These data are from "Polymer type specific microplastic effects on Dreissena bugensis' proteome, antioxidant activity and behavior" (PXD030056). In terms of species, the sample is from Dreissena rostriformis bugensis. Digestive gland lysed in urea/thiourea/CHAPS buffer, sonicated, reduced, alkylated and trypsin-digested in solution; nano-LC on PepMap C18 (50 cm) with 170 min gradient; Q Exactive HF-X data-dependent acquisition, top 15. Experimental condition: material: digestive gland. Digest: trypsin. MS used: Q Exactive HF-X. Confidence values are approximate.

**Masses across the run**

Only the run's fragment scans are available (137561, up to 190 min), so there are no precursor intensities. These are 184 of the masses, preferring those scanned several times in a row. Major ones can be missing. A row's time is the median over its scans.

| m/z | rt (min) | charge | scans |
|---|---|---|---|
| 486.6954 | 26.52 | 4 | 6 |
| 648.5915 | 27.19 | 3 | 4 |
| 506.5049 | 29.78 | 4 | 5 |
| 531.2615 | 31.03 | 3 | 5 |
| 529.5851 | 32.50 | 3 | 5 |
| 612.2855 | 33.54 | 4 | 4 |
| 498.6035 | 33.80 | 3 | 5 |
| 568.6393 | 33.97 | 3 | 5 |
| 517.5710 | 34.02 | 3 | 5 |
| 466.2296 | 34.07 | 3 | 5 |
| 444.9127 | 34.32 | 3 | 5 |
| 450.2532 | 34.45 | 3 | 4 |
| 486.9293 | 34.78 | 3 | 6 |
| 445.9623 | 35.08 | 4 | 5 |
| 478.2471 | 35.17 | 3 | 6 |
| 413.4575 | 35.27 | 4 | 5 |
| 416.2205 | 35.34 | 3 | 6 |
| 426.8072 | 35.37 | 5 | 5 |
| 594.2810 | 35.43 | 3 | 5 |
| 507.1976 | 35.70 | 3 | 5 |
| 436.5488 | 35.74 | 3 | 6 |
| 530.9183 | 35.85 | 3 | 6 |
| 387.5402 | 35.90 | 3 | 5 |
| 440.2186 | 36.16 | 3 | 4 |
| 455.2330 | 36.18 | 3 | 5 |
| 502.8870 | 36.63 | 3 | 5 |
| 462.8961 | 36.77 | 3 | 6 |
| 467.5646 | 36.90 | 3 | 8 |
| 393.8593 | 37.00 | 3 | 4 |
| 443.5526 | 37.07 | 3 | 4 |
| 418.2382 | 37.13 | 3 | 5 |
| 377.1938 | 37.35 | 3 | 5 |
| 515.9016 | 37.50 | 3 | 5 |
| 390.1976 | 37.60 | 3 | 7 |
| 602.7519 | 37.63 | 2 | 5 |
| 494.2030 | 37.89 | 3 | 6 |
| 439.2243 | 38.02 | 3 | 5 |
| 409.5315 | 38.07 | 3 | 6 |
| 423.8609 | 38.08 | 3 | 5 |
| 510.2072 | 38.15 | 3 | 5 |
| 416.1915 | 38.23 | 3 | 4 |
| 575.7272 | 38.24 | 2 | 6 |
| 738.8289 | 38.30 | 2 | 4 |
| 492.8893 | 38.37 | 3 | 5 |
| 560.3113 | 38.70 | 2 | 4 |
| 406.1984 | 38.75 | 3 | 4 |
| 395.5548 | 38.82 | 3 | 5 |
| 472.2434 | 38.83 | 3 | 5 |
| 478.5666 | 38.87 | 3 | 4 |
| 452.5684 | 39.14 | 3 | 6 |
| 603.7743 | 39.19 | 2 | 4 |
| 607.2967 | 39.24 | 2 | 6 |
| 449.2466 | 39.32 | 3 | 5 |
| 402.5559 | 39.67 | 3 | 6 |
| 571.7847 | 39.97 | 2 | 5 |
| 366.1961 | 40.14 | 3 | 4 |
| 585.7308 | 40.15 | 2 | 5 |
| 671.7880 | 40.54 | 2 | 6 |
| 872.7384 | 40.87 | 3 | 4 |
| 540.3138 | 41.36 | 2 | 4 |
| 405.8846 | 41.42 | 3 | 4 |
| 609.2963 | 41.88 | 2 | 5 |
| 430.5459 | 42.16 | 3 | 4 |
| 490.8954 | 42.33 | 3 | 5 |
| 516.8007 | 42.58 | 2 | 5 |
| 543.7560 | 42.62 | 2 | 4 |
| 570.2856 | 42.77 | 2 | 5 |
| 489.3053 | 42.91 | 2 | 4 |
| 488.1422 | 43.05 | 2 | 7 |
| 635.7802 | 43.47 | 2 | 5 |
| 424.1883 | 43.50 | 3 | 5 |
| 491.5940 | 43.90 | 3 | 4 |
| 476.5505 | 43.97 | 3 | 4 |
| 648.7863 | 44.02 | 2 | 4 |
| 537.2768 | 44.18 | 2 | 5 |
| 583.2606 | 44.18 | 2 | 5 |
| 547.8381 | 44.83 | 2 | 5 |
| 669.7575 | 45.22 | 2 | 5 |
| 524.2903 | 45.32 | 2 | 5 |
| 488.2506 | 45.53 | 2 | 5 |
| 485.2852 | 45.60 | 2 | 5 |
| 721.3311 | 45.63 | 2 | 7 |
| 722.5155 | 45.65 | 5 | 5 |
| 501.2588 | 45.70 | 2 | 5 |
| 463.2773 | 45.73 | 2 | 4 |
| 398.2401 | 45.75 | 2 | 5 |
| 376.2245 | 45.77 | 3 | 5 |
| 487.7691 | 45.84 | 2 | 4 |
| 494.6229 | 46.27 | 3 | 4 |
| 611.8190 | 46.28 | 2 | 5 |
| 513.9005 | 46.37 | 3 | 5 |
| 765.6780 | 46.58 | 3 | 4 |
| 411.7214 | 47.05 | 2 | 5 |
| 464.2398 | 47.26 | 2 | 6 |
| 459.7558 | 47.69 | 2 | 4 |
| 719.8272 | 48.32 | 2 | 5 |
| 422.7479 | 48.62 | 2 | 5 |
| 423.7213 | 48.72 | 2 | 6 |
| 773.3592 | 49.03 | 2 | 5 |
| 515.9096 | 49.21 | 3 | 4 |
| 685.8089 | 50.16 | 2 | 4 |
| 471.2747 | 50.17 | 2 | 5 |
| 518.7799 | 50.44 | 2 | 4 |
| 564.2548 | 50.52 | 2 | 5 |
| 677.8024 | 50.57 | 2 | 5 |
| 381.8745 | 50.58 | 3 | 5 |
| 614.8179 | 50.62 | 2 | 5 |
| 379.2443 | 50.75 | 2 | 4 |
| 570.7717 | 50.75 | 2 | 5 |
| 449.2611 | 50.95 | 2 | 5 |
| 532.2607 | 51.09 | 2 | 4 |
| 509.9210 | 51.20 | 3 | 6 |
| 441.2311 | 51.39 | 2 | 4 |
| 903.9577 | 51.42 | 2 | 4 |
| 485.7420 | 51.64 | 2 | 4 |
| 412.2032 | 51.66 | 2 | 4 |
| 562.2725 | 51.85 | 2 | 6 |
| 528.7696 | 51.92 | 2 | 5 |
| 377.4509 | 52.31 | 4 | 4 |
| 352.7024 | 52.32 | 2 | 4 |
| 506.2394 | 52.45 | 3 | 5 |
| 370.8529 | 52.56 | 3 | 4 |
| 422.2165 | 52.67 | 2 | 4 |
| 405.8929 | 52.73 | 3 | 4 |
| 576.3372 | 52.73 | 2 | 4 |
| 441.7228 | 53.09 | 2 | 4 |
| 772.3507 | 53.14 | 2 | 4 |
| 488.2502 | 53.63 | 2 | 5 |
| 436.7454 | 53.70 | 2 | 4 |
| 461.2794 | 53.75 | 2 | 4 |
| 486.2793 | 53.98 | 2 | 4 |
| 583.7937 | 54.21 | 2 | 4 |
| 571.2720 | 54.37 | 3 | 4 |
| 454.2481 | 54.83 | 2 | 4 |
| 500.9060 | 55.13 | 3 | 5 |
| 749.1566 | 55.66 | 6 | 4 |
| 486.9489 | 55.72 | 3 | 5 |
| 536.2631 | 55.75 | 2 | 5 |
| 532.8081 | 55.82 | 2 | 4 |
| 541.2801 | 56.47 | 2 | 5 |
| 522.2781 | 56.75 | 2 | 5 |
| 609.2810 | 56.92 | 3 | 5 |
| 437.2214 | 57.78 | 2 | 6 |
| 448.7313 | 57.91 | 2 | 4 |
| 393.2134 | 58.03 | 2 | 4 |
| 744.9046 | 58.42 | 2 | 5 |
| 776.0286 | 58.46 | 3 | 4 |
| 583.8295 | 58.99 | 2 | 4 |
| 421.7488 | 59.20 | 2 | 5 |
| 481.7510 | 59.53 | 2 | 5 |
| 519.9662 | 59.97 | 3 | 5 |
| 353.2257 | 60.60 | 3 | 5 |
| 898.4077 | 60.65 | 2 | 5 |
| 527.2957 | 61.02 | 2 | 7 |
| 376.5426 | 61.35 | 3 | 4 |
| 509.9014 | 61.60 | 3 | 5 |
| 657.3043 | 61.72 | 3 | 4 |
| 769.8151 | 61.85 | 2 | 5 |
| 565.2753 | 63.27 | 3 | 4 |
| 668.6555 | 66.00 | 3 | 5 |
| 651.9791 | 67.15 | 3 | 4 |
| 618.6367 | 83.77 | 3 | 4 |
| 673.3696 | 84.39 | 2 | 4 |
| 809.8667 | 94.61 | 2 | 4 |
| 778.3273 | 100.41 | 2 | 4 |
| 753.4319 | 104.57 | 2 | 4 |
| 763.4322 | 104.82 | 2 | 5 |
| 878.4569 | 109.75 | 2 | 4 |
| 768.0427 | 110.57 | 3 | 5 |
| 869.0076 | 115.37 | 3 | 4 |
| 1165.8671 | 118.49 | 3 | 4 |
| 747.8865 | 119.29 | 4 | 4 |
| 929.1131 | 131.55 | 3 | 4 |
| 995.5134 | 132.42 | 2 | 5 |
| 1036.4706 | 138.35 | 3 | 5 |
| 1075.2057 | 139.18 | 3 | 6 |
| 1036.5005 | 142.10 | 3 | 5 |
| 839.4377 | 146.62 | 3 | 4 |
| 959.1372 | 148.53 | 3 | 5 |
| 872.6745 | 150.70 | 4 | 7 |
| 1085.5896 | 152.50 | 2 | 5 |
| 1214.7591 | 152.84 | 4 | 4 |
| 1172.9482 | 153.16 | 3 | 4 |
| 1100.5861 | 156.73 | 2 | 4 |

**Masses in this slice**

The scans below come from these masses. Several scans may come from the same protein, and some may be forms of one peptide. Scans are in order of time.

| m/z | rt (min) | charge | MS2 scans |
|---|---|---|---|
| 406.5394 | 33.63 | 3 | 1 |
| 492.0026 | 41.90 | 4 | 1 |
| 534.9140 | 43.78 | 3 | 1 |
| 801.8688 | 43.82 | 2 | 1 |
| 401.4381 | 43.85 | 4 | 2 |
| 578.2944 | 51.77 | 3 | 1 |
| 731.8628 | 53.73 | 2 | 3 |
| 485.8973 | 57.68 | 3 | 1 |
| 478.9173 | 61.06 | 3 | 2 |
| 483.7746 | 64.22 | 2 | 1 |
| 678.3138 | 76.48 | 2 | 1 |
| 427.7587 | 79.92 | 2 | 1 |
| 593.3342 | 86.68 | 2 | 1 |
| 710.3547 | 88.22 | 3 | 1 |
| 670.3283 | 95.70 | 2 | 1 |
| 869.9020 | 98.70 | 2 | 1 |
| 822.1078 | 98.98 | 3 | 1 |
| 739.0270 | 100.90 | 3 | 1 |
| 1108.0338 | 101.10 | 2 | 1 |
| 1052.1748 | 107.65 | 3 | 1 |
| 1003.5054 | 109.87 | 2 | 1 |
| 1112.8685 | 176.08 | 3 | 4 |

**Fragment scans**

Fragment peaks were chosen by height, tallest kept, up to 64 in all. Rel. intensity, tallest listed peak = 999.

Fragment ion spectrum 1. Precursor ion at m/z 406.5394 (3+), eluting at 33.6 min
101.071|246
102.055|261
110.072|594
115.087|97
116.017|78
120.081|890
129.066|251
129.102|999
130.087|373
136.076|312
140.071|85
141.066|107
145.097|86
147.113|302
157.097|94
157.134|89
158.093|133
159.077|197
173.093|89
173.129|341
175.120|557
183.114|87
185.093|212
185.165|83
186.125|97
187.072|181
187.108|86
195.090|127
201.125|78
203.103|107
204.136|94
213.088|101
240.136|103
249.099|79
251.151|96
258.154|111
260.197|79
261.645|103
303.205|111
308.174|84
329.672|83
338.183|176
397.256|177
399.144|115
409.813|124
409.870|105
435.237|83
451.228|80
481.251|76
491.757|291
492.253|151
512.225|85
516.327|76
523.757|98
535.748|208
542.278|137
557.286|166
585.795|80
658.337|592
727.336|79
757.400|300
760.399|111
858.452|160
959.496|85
Best match: AGETTVTC(cam)HLK as its M+1 isotope (confidence 0.99)
Labelled peaks: 129.10 is y1-18; 110.07 is imm(H); 658.34 is y5; 130.09 is y1-17; 147.11 is y1; 757.40 is y6; 102.06 is imm(E); 129.07 is b2; 101.07 is a2; 535.75 is b10^2; 397.26 is y3; 557.29 is y4; 858.45 is y7; 399.14 is internal TC(cam)H; 959.50 is y8; 512.23 is internal TC(cam)HL; 329.67 is y5^2; 260.20 is y2

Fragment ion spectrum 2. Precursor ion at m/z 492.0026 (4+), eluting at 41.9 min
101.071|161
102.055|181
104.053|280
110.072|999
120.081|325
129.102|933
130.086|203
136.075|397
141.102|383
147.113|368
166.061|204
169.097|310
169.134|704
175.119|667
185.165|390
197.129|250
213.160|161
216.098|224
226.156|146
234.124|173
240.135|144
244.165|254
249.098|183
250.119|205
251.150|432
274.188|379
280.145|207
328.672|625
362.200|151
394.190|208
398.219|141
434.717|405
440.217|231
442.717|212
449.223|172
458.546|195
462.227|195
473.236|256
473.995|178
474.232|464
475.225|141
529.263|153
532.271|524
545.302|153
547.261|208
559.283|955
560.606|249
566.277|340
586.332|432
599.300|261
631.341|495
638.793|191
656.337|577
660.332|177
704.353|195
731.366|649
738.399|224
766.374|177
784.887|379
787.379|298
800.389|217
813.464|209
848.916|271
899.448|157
Best match: APVETTRPTDEHVEEVR (confidence 0.90)
Labelled peaks: 110.07 is imm(H); 175.12 is y1; 532.27 is y4; 631.34 is y5; 141.10 is a2; 784.89 is y13^2; 274.19 is y2; 169.10 is b2; 599.30 is b6; 440.22 is y7-18^2; 102.06 is imm(E); 449.22 is y7^2

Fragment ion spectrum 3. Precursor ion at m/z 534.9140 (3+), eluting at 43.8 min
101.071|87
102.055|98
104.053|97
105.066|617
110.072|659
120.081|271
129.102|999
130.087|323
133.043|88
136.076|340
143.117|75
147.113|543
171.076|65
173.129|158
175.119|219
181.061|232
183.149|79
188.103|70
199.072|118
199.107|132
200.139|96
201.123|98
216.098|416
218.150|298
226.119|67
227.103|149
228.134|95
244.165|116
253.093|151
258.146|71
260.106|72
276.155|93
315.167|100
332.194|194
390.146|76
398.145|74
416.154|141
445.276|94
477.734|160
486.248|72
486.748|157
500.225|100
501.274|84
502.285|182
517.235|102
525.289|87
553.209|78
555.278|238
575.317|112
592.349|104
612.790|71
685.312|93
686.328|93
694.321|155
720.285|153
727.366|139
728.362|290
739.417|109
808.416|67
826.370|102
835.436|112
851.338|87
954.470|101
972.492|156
Best match: SQYDHHDQFLNAK (confidence 0.99)
Labelled peaks: 129.10 is y1-18; 110.07 is imm(H); 147.11 is y1; 216.10 is b2; 136.08 is imm(Y); 130.09 is y1-17; 218.15 is y2; 120.08 is imm(F); 555.28 is y9^2; 332.19 is y3; 486.75 is y8^2; 972.49 is y8; 694.32 is y11^2; 253.09 is internal DH; 416.15 is internal YDH; 199.07 is b2-17; 575.32 is y5-17; 835.44 is y7; 592.35 is y5; 954.47 is y8-18; 315.17 is y3-17; 201.12 is y2-17; 200.14 is y2-18; 228.13 is internal LN; 445.28 is y4; 685.31 is y11-18^2; 101.07 is imm(Q); 612.79 is y10^2; 188.10 is a2

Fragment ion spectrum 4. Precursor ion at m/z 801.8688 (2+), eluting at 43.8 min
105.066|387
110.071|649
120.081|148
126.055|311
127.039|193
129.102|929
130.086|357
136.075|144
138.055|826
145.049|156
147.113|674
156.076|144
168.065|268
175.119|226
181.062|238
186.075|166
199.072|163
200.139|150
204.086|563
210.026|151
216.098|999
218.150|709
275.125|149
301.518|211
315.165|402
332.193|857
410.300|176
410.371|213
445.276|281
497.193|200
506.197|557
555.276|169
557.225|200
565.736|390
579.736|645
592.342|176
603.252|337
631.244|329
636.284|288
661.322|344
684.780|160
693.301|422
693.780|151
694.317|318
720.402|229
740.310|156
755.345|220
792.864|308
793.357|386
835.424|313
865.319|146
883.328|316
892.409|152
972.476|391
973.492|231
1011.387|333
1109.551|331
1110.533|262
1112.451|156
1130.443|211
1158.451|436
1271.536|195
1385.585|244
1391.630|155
Same neutral mass as scan 3, in a different charge state and at about the same time. The peaks in common include scan 3's y2, y3, y4, y5, y7, y8, y9^2 and y11^2.
Best match: SQYDHHDQFLNAK (confidence 0.99)
Labelled peaks: 216.10 is b2; 129.10 is y1-18; 332.19 is y3; 218.15 is y2; 147.11 is y1; 110.07 is imm(H); 579.74 is b9^2; 506.20 is b8^2; 1158.45 is b9; 693.30 is b11^2; 315.17 is y3-17; 972.48 is y8; 793.36 is p-17^2; 130.09 is y1-17; 603.25 is a5; 1011.39 is b8; 1109.55 is y9; 631.24 is b5; 694.32 is y11^2; 883.33 is b7; 835.42 is y7; 792.86 is p-18^2; 636.28 is b10^2; 445.28 is y4; 1385.59 is b11; 720.40 is y6; 497.19 is b8-18^2; 1271.54 is b10; 592.34 is y5; 555.28 is y9^2; 199.07 is b2-17; 684.78 is b11-17^2; 200.14 is y2-18; 275.13 is internal HH; 120.08 is imm(F); 865.32 is b7-18; 136.08 is imm(Y)

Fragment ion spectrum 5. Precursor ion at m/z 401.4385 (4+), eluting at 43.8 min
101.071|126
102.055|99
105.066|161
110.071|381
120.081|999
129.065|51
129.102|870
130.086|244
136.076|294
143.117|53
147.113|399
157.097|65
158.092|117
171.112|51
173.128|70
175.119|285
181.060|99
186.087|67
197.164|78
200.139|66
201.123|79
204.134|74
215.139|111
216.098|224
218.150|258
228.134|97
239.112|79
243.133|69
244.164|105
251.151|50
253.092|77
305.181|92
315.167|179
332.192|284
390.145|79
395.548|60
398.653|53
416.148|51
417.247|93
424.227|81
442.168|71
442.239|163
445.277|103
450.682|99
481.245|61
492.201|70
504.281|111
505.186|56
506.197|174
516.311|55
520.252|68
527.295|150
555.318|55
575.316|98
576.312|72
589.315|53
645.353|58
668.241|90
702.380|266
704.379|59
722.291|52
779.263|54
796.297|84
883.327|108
Same neutral mass as scan 4, at another charge and at about the same time. Shared peaks include scan 4's b2, b7, b8^2, y1, y2, y3 and y4.
Best match: SQYDHHDQFLNAK (confidence 0.99)
Labelled peaks: 120.08 is imm(F); 129.10 is y1-18; 147.11 is y1; 110.07 is imm(H); 136.08 is imm(Y); 332.19 is y3; 218.15 is y2; 130.09 is y1-17; 216.10 is b2; 315.17 is y3-17; 506.20 is b8^2; 101.07 is imm(Q); 158.09 is internal NA-28; 883.33 is b7; 445.28 is y4; 575.32 is y5-17; 228.13 is internal LN; 201.12 is y2-17; 253.09 is internal DH; 442.17 is b7^2; 186.09 is internal NA; 200.14 is y2-18

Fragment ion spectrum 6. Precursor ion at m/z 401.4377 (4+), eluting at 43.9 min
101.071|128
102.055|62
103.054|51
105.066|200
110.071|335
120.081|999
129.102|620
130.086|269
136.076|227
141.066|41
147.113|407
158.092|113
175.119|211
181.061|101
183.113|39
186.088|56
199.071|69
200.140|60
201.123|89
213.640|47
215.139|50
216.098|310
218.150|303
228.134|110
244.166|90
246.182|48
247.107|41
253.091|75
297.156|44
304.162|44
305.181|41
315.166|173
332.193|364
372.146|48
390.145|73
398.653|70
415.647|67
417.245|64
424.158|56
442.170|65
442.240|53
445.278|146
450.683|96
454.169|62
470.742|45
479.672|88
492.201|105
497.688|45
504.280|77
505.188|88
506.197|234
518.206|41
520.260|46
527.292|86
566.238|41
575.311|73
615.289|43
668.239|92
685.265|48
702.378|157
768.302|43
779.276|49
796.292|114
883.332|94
Same neutral mass as scan 4, in a different charge state and at about the same time. Recurring here: scan 4's b2, b7, b8^2, y1, y2, y3 and y4.
Best match: SQYDHHDQFLNAK (confidence 0.99)
Labelled peaks: 120.08 is imm(F); 129.10 is y1-18; 147.11 is y1; 332.19 is y3; 110.07 is imm(H); 216.10 is b2; 218.15 is y2; 130.09 is y1-17; 506.20 is b8^2; 136.08 is imm(Y); 315.17 is y3-17; 445.28 is y4; 101.07 is imm(Q); 158.09 is internal NA-28; 228.13 is internal LN; 883.33 is b7; 201.12 is y2-17; 253.09 is internal DH; 199.07 is b2-17; 442.17 is b7^2; 200.14 is y2-18; 186.09 is internal NA; 497.69 is b8-17^2; 768.30 is b6; 518.21 is internal HHDQ

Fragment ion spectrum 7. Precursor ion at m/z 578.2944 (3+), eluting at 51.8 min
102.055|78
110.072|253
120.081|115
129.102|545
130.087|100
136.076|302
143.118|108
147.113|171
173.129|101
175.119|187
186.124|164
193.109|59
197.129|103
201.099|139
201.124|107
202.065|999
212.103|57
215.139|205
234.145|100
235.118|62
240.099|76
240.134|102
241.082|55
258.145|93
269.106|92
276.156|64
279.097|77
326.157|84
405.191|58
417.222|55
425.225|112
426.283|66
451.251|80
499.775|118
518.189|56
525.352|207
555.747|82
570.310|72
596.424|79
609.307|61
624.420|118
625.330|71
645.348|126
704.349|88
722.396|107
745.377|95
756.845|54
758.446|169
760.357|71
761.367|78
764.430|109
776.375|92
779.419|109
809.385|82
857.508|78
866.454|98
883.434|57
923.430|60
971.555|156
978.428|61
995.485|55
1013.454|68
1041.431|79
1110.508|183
Best match: ELGIEKDDKDAIEEK as its M+1 isotope (confidence 0.90)
Labelled peaks: 129.10 is y1-18; 215.14 is a2; 147.11 is y1; 130.09 is y1-17; 745.38 is y13^2; 258.15 is y2-18; 704.35 is y6; 102.06 is a1; 276.16 is y2

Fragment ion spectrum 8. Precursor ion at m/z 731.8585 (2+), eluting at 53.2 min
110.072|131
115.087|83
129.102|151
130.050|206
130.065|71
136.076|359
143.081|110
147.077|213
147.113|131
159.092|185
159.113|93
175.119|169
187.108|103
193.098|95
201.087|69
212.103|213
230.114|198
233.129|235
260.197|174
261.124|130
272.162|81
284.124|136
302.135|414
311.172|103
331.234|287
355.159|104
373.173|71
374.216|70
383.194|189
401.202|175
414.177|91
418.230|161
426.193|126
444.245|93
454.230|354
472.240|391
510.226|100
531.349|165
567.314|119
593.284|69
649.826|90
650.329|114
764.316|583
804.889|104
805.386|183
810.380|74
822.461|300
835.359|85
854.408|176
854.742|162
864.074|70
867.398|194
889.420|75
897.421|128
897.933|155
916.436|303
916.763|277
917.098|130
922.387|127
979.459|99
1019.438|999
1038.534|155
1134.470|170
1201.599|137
Best match: YPYSEPTHIAQR as its M+1 isotope (confidence 0.80)
Labelled peaks: 136.08 is imm(Y); 822.46 is y7; 233.13 is a2; 175.12 is y1; 1038.53 is y9; 1201.60 is y10; 110.07 is imm(H); 261.12 is b2; 650.33 is y11^2 13C; 649.83 is y11^2; 374.22 is y3

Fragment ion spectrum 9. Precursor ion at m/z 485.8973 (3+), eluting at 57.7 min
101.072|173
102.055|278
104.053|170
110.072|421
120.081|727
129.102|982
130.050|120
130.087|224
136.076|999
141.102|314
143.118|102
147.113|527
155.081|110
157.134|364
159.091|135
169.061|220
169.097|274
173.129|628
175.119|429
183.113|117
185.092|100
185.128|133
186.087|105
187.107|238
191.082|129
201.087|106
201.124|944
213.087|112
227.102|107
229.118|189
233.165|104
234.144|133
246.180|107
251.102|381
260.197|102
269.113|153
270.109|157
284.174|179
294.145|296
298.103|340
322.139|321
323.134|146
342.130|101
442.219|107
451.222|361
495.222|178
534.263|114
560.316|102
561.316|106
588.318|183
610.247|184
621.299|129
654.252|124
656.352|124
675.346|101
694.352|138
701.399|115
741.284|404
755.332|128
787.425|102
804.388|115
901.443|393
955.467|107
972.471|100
Best match: EGEAPAPEDLYHK (confidence 0.99)
Labelled peaks: 136.08 is imm(Y); 129.10 is y1-18; 147.11 is y1; 110.07 is imm(H); 901.44 is y7; 451.22 is y7^2; 298.10 is b3-18; 102.06 is a1; 130.09 is y1-17; 169.06 is b2-18; 284.17 is y2; 755.33 is internal PEDLYH; 804.39 is y6; 442.22 is y7-18^2; 955.47 is y8-17; 560.32 is y4; 675.35 is y5; 342.13 is internal PED; 972.47 is y8

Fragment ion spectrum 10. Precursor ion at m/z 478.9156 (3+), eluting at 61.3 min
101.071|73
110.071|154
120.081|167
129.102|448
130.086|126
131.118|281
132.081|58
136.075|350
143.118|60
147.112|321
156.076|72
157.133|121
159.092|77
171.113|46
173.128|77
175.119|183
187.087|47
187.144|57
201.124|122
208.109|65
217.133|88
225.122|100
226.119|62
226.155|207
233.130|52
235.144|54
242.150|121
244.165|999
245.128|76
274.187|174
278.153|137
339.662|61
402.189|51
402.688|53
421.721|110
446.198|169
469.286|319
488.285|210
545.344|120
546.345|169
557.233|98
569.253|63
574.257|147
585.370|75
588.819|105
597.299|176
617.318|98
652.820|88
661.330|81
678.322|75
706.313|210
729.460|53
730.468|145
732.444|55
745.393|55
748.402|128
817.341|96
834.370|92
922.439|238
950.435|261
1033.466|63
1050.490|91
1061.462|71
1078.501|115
Best match: LQSSRDPYPFPK (confidence 0.99)
Labelled peaks: 244.17 is y2; 129.10 is y1-18; 136.08 is imm(Y); 147.11 is y1; 488.29 is y4; 226.16 is y2-18; 597.30 is y10^2; 446.20 is internal SSRD; 120.08 is imm(F); 748.40 is y6; 130.09 is y1-17; 242.15 is b2; 225.12 is b2-17; 652.82 is y11-17^2; 661.33 is y11^2; 101.07 is imm(Q)

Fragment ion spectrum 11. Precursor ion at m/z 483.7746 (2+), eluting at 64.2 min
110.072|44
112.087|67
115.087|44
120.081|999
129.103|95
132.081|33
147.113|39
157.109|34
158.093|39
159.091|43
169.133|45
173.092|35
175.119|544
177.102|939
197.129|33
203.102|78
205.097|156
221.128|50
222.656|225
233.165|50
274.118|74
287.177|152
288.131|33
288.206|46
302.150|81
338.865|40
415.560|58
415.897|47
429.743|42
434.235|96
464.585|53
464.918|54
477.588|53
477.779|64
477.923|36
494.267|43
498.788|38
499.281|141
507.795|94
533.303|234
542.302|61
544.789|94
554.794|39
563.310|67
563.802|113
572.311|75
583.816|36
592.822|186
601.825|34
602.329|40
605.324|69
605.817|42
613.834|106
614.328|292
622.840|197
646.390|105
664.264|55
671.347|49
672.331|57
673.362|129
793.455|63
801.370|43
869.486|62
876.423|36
Best match: not identified

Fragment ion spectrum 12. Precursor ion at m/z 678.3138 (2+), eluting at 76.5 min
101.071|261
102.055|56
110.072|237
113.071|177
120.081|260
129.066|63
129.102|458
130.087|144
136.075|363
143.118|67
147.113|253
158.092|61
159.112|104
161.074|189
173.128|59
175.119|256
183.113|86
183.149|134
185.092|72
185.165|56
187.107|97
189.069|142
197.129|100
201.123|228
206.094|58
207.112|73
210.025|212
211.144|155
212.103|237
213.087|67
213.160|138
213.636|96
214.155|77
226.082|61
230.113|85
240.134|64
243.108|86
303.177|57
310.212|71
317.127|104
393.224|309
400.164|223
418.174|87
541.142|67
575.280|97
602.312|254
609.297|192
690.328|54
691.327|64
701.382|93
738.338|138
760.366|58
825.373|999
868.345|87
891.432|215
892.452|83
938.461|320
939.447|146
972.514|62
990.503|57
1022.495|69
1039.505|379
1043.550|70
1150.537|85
Best match: GMQTISETDFAR (confidence 0.99)
Labelled peaks: 825.37 is y7; 1039.51 is y9; 938.46 is y8; 393.22 is y3; 101.07 is imm(Q); 120.08 is imm(F); 175.12 is y1; 212.10 is internal QT-18; 201.12 is internal IS; 400.16 is b4-18; 609.30 is y5; 161.07 is a2; 189.07 is b2; 738.34 is y6; 317.13 is b3; 575.28 is y10-18^2; 418.17 is b4; 183.11 is internal IS-18; 230.11 is internal QT; 1150.54 is y10-17; 158.09 is y1-17; 173.13 is internal IS-28; 102.06 is imm(E)

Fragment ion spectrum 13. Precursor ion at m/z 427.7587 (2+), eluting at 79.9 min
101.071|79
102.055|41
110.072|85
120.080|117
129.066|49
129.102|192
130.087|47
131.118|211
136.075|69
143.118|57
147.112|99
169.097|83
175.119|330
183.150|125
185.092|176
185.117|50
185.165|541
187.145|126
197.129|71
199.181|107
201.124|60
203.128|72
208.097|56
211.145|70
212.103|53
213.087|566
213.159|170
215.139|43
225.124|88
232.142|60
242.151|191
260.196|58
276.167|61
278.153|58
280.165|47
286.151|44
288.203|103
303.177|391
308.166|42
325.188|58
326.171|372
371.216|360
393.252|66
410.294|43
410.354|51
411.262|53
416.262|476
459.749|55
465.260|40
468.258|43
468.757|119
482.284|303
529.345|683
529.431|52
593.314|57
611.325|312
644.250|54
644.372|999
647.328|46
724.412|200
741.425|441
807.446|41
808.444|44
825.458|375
Best match: LPDILQR (confidence 0.95)
Labelled peaks: 644.37 is y5; 529.35 is y4; 213.09 is internal PD; 416.26 is y3; 741.43 is y6; 303.18 is y2; 326.17 is b3; 371.22 is y6^2; 175.12 is y1; 242.15 is internal LQ; 185.09 is internal PD-28; 183.15 is a2; 101.07 is imm(Q); 211.15 is b2; 286.15 is y2-17
Likely interfering peptide: VILQTLEGHLR, charge 3, m/z 426.92; its peaks: 213.16 is b2; 288.20 is y2; 482.28 is y4; 611.33 is y5; 724.41 is y6; 825.46 is y7

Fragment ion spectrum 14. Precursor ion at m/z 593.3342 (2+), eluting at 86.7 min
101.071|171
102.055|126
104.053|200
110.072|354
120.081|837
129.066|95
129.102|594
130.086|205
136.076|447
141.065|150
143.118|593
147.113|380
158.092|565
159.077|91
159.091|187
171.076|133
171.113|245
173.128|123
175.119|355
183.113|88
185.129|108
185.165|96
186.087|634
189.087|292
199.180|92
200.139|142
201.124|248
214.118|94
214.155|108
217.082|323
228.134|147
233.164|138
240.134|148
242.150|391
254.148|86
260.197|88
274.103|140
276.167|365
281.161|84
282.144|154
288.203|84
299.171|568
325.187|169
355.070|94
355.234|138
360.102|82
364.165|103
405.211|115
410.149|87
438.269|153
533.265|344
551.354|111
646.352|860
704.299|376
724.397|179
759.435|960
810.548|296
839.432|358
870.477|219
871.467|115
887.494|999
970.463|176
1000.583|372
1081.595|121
Best match: NALQILQETR (confidence 0.99)
Labelled peaks: 887.49 is y7; 759.44 is y6; 646.35 is y5; 186.09 is b2; 299.17 is b3; 158.09 is a2; 1000.58 is y8; 276.17 is y2; 175.12 is y1; 533.27 is y4; 870.48 is y7-17; 101.07 is imm(Q); 282.14 is b3-17; 355.23 is internal LQI; 102.06 is imm(E); 405.21 is y3; 281.16 is b3-18

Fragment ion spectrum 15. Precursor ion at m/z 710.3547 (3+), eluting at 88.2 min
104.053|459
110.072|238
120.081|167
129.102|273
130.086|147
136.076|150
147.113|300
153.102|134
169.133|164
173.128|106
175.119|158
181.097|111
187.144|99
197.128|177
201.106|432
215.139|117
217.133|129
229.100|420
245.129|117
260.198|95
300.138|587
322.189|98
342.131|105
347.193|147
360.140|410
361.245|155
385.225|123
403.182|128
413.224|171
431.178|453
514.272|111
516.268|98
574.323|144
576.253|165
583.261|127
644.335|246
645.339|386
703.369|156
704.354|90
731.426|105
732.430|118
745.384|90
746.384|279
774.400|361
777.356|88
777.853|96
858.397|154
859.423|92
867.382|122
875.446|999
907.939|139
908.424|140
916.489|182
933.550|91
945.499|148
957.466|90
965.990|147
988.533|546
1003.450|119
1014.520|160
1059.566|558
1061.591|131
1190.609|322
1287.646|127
Best match: LTVVEEDEPTRDVPPEFR as its M+1 isotope (confidence 0.90)
Labelled peaks: 645.34 is y5; 197.13 is b2-18; 120.08 is imm(F); 175.12 is y1; 858.40 is y14^2; 907.94 is y15^2; 215.14 is b2; 187.14 is a2; 322.19 is y2; 859.42 is y7; 704.35 is p-17^3; 957.47 is y16^2

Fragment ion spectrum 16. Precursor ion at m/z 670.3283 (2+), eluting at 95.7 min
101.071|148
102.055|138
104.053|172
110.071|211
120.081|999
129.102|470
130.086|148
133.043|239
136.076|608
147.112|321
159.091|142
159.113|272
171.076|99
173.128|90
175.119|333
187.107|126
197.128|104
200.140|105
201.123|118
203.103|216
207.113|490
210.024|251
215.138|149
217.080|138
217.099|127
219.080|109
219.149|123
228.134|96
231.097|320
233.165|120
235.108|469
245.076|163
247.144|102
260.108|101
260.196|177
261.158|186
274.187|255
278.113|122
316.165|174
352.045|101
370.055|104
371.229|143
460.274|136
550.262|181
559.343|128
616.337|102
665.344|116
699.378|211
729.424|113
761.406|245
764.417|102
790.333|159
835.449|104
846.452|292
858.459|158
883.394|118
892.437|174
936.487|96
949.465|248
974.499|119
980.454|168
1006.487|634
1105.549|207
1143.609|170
Best match: FSVGGMSDVAEIK (confidence 0.99)
Labelled peaks: 120.08 is imm(F); 1006.49 is y10; 207.11 is a2; 129.10 is y1-18; 235.11 is b2; 147.11 is y1; 949.47 is y9; 761.41 is y7; 1105.55 is y11; 260.20 is y2; 892.44 is y8; 316.17 is b3-18; 104.05 is imm(M); 130.09 is y1-17; 371.23 is y3-18; 102.06 is imm(E); 460.27 is y4; 559.34 is y5; 217.10 is b2-18

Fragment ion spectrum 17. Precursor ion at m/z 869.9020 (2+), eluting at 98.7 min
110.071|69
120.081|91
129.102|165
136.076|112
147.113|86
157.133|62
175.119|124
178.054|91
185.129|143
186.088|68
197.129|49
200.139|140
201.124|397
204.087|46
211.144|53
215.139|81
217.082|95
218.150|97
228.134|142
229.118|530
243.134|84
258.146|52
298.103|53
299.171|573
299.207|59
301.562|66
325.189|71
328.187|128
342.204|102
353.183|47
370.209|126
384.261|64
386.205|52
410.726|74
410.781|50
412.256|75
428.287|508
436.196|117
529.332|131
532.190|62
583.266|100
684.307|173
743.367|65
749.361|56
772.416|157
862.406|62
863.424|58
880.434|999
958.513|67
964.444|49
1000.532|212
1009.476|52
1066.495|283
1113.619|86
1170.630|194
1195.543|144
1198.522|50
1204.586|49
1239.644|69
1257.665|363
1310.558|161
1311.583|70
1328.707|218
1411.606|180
Best match: DLVTDEGEPVTFTC(cam)R (confidence 0.99)
Labelled peaks: 880.43 is y7; 229.12 is b2; 201.12 is a2; 1066.50 is y9; 1411.61 is y12; 684.31 is y5; 1310.56 is y11; 1195.54 is y10; 328.19 is b3; 175.12 is y1; 436.20 is y3; 583.27 is y4; 120.08 is imm(F); 1009.48 is y8

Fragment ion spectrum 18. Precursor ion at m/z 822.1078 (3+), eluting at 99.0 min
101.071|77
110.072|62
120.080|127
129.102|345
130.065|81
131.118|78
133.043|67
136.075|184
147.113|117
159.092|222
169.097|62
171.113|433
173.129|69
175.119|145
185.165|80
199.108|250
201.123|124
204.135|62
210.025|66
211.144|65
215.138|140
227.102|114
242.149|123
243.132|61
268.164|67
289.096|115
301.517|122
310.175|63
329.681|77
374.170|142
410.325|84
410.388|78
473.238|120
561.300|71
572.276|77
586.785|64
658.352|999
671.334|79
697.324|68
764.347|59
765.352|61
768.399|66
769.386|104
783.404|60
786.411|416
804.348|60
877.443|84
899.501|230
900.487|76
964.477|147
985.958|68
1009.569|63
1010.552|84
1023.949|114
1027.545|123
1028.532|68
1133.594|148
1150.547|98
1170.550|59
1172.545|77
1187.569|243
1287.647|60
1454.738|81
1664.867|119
Best match: TPPEFVKPLPAVC(cam)QIQPGEVTR as its M+1 isotope (confidence 0.99)
Labelled peaks: 658.35 is y6; 171.11 is a2; 786.41 is y7; 199.11 is b2; 1187.57 is y10; 899.50 is y8; 175.12 is y1; 374.17 is internal PEF; 120.08 is imm(F); 201.12 is internal VT; 1027.55 is y9; 242.15 is internal QI; 473.24 is internal PEFV; 1664.87 is y15; 289.10 is internal C(cam)Q; 227.10 is internal PE; 769.39 is y7-17; 1454.74 is y13; 671.33 is b6; 101.07 is imm(Q); 329.68 is y6^2; 572.28 is b5; 561.30 is y5; 173.13 is internal VT-28; 133.04 is imm(C(cam)); 268.16 is a3; 768.40 is y7-18; 211.14 is internal PL; 1009.57 is b9; 169.10 is internal PA; 1170.55 is y10-17

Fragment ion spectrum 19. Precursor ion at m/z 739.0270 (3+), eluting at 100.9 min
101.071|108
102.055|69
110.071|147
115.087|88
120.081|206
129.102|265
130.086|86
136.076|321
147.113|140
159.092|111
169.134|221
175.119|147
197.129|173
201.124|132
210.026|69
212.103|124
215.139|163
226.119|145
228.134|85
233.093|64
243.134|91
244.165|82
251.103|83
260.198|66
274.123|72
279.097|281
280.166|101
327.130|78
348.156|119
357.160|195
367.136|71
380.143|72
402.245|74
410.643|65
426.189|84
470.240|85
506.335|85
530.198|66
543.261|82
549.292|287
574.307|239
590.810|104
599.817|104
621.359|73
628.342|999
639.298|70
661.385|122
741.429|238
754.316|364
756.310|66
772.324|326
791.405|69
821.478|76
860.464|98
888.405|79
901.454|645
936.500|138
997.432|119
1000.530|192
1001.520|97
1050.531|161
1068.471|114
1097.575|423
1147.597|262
Best match: EIYHNDPQAPNDSLDFVLK (confidence 0.99)
Labelled peaks: 754.32 is b6-18; 772.32 is b6; 136.08 is imm(Y); 129.10 is y1-18; 1147.60 is y10; 574.31 is y10^2; 120.08 is imm(F); 215.14 is a2; 1050.53 is y9; 110.07 is imm(H); 147.11 is y1; 936.50 is y8; 997.43 is b8; 1068.47 is b9; 101.07 is imm(Q); 243.13 is b2; 130.09 is y1-17; 506.34 is y4; 426.19 is b7-18^2; 543.26 is b4; 327.13 is internal NDP; 821.48 is y7; 621.36 is y5; 367.14 is internal HND; 639.30 is b5-18; 102.06 is a1; 260.20 is y2; 530.20 is internal YHND

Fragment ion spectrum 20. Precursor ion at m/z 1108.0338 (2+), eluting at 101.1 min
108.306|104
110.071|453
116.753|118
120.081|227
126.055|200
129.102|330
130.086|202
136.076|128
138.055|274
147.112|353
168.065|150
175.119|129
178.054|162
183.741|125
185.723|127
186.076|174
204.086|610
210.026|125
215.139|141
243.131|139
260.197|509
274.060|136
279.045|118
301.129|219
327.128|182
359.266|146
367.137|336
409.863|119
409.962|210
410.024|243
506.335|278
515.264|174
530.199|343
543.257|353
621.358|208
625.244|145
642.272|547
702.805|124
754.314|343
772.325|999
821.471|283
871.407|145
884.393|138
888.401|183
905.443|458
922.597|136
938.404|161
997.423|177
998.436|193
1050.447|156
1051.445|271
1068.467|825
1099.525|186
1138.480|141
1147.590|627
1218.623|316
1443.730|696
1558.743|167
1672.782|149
Same neutral mass as scan 19, at another charge and at about the same time. Recurring here: scan 19's b8, b9, y1, y2, y4, y5, y7 and y10.
Best match: EIYHNDPQAPNDSLDFVLK (confidence 0.99)
Labelled peaks: 772.33 is b6; 1068.47 is b9; 1443.73 is y13; 1147.59 is y10; 642.27 is internal PNDSLD; 260.20 is y2; 905.44 is y16^2; 110.07 is imm(H); 147.11 is y1; 543.26 is b4; 530.20 is internal YHND; 754.31 is b6-18; 367.14 is internal HND; 129.10 is y1-18; 1218.62 is y11; 821.47 is y7; 506.34 is y4; 1051.45 is b9-17; 120.08 is imm(F); 301.13 is internal YH; 621.36 is y5; 130.09 is y1-17; 1099.53 is p-17^2; 327.13 is internal NDP; 997.42 is b8; 1050.45 is b9-18; 359.27 is y3; 215.14 is a2; 243.13 is b2; 136.08 is imm(Y)

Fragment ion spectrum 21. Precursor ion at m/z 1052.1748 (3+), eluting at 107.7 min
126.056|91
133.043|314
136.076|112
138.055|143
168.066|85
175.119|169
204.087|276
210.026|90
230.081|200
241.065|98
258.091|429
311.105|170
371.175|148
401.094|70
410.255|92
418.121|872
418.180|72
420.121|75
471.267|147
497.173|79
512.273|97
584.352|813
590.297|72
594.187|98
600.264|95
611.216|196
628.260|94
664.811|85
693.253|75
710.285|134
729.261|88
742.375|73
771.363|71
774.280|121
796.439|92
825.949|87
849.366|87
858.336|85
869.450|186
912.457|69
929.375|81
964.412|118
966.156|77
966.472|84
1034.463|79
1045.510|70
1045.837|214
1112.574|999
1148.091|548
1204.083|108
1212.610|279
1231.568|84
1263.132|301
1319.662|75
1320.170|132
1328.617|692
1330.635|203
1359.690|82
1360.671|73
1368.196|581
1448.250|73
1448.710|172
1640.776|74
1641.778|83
Best match: unknown

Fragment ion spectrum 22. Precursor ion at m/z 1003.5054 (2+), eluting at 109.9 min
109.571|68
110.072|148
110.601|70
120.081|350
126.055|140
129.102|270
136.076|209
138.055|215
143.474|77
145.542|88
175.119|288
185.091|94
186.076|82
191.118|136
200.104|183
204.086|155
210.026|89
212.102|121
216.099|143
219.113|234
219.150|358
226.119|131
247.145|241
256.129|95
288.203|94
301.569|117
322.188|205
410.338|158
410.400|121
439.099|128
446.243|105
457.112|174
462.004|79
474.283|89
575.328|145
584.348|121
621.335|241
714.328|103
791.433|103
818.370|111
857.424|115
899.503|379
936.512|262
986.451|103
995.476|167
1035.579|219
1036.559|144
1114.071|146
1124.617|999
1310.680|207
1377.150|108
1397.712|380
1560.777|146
Best match: FVAQYSGEPQPQVTWLR (confidence 0.99)
Labelled peaks: 1124.62 is y9; 1397.71 is y12; 899.50 is y7; 219.15 is a2; 120.08 is imm(F); 175.12 is y1; 247.15 is b2; 136.08 is imm(Y); 1310.68 is y11; 200.10 is internal AQ; 1560.78 is y13; 575.33 is y4; 226.12 is internal PQ; 446.24 is b4; 288.20 is y2; 474.28 is y3

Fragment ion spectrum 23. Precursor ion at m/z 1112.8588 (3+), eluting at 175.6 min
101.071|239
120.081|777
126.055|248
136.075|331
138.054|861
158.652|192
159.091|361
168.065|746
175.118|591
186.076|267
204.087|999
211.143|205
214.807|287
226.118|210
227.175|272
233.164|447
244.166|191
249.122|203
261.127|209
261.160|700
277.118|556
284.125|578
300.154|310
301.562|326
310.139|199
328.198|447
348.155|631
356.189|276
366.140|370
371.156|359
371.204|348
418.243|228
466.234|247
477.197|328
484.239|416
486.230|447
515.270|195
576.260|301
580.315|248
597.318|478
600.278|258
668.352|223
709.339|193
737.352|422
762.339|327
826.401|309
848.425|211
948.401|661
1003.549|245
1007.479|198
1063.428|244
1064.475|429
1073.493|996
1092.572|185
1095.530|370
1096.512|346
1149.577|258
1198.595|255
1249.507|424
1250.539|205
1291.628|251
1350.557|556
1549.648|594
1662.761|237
Best match: not identified

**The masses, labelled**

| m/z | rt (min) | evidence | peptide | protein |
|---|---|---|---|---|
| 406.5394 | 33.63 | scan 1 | AGETTVTC(cam)HLK as its M+1 isotope | Ig-like domain-containing protein (A0A9D4IAU7) |
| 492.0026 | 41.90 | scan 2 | APVETTRPTDEHVEEVR | Ig-like domain-containing protein (A0A9D4IAU7) |
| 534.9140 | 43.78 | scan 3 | SQYDHHDQFLNAK | Uncharacterized protein (A0A9D4MMU7) |
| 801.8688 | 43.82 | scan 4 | SQYDHHDQFLNAK | Uncharacterized protein (A0A9D4MMU7) |
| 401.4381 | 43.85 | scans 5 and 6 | SQYDHHDQFLNAK | Uncharacterized protein (A0A9D4MMU7) |
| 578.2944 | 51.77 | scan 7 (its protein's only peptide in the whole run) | ELGIEKDDKDAIEEK as its M+1 isotope | Lon N-terminal domain-containing protein (A0A9D4KAP5) (rests on one peptide) |
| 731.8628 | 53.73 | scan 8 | YPYSEPTHIAQR as its M+1 isotope (uncertain) | Uncharacterized protein (A0A9D4MMU7), if the peptide is right |
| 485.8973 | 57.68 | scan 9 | EGEAPAPEDLYHK | Ig-like domain-containing protein (A0A9D4IAU7) |
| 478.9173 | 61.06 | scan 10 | LQSSRDPYPFPK | Uncharacterized protein (A0A9D4MMU7) |
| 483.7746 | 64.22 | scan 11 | not assigned | - |
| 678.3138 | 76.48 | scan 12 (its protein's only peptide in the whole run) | GMQTISETDFAR | EF-hand domain-containing protein (A0A9D4K5L5) (rests on one peptide) |
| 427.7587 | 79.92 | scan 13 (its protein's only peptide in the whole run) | LPDILQR | Uncharacterized protein (A0A9D4DDP2) (rests on one peptide) |
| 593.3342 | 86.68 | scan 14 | NALQILQETR | Ig-like domain-containing protein (A0A9D4IAU7) |
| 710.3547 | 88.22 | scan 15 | LTVVEEDEPTRDVPPEFR as its M+1 isotope | Ig-like domain-containing protein (A0A9D4IAU7) |
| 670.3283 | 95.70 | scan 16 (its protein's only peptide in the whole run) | FSVGGMSDVAEIK | Lon N-terminal domain-containing protein (A0A9D4KAP5) (rests on one peptide) |
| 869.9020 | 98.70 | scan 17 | DLVTDEGEPVTFTC(cam)R | Ig-like domain-containing protein (A0A9D4IAU7) |
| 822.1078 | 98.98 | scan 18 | TPPEFVKPLPAVC(cam)QIQPGEVTR as its M+1 isotope | Ig-like domain-containing protein (A0A9D4IAU7) |
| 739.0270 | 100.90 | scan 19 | EIYHNDPQAPNDSLDFVLK | Uncharacterized protein (A0A9D4MMU7) |
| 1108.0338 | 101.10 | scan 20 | EIYHNDPQAPNDSLDFVLK | Uncharacterized protein (A0A9D4MMU7) |
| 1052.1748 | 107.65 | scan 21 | not assigned | - |
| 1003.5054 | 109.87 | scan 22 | FVAQYSGEPQPQVTWLR | Ig-like domain-containing protein (A0A9D4IAU7) |
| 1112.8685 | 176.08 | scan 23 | not assigned | - |

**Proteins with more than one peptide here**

- Scans 1, 2, 9, 14, 15, 17, 18 and 22: 8 peptides of Ig-like domain-containing protein (DPMN_189461, A0A9D4IAU7, Dreissena polymorpha). These scans cover residues 241-253, 710-727, 843-857, 914-924, 963-989, 1054-1075 and 2411-2427 of its 9362 residues.
- Scans 3, 4, 5, 6, 10, 19 and 20: 3 peptides of Uncharacterized protein (DPMN_004026, A0A9D4MMU7, Dreissena polymorpha). These scans cover residues 5-16 and 62-93 of its 170 residues. Scan 8 may belong here too.
- Scans 7 and 16: 2 peptides of Lon N-terminal domain-containing protein (DPMN_109658, A0A9D4KAP5, Dreissena polymorpha). These scans cover residues 202-216 and 343-355 of its 394 residues.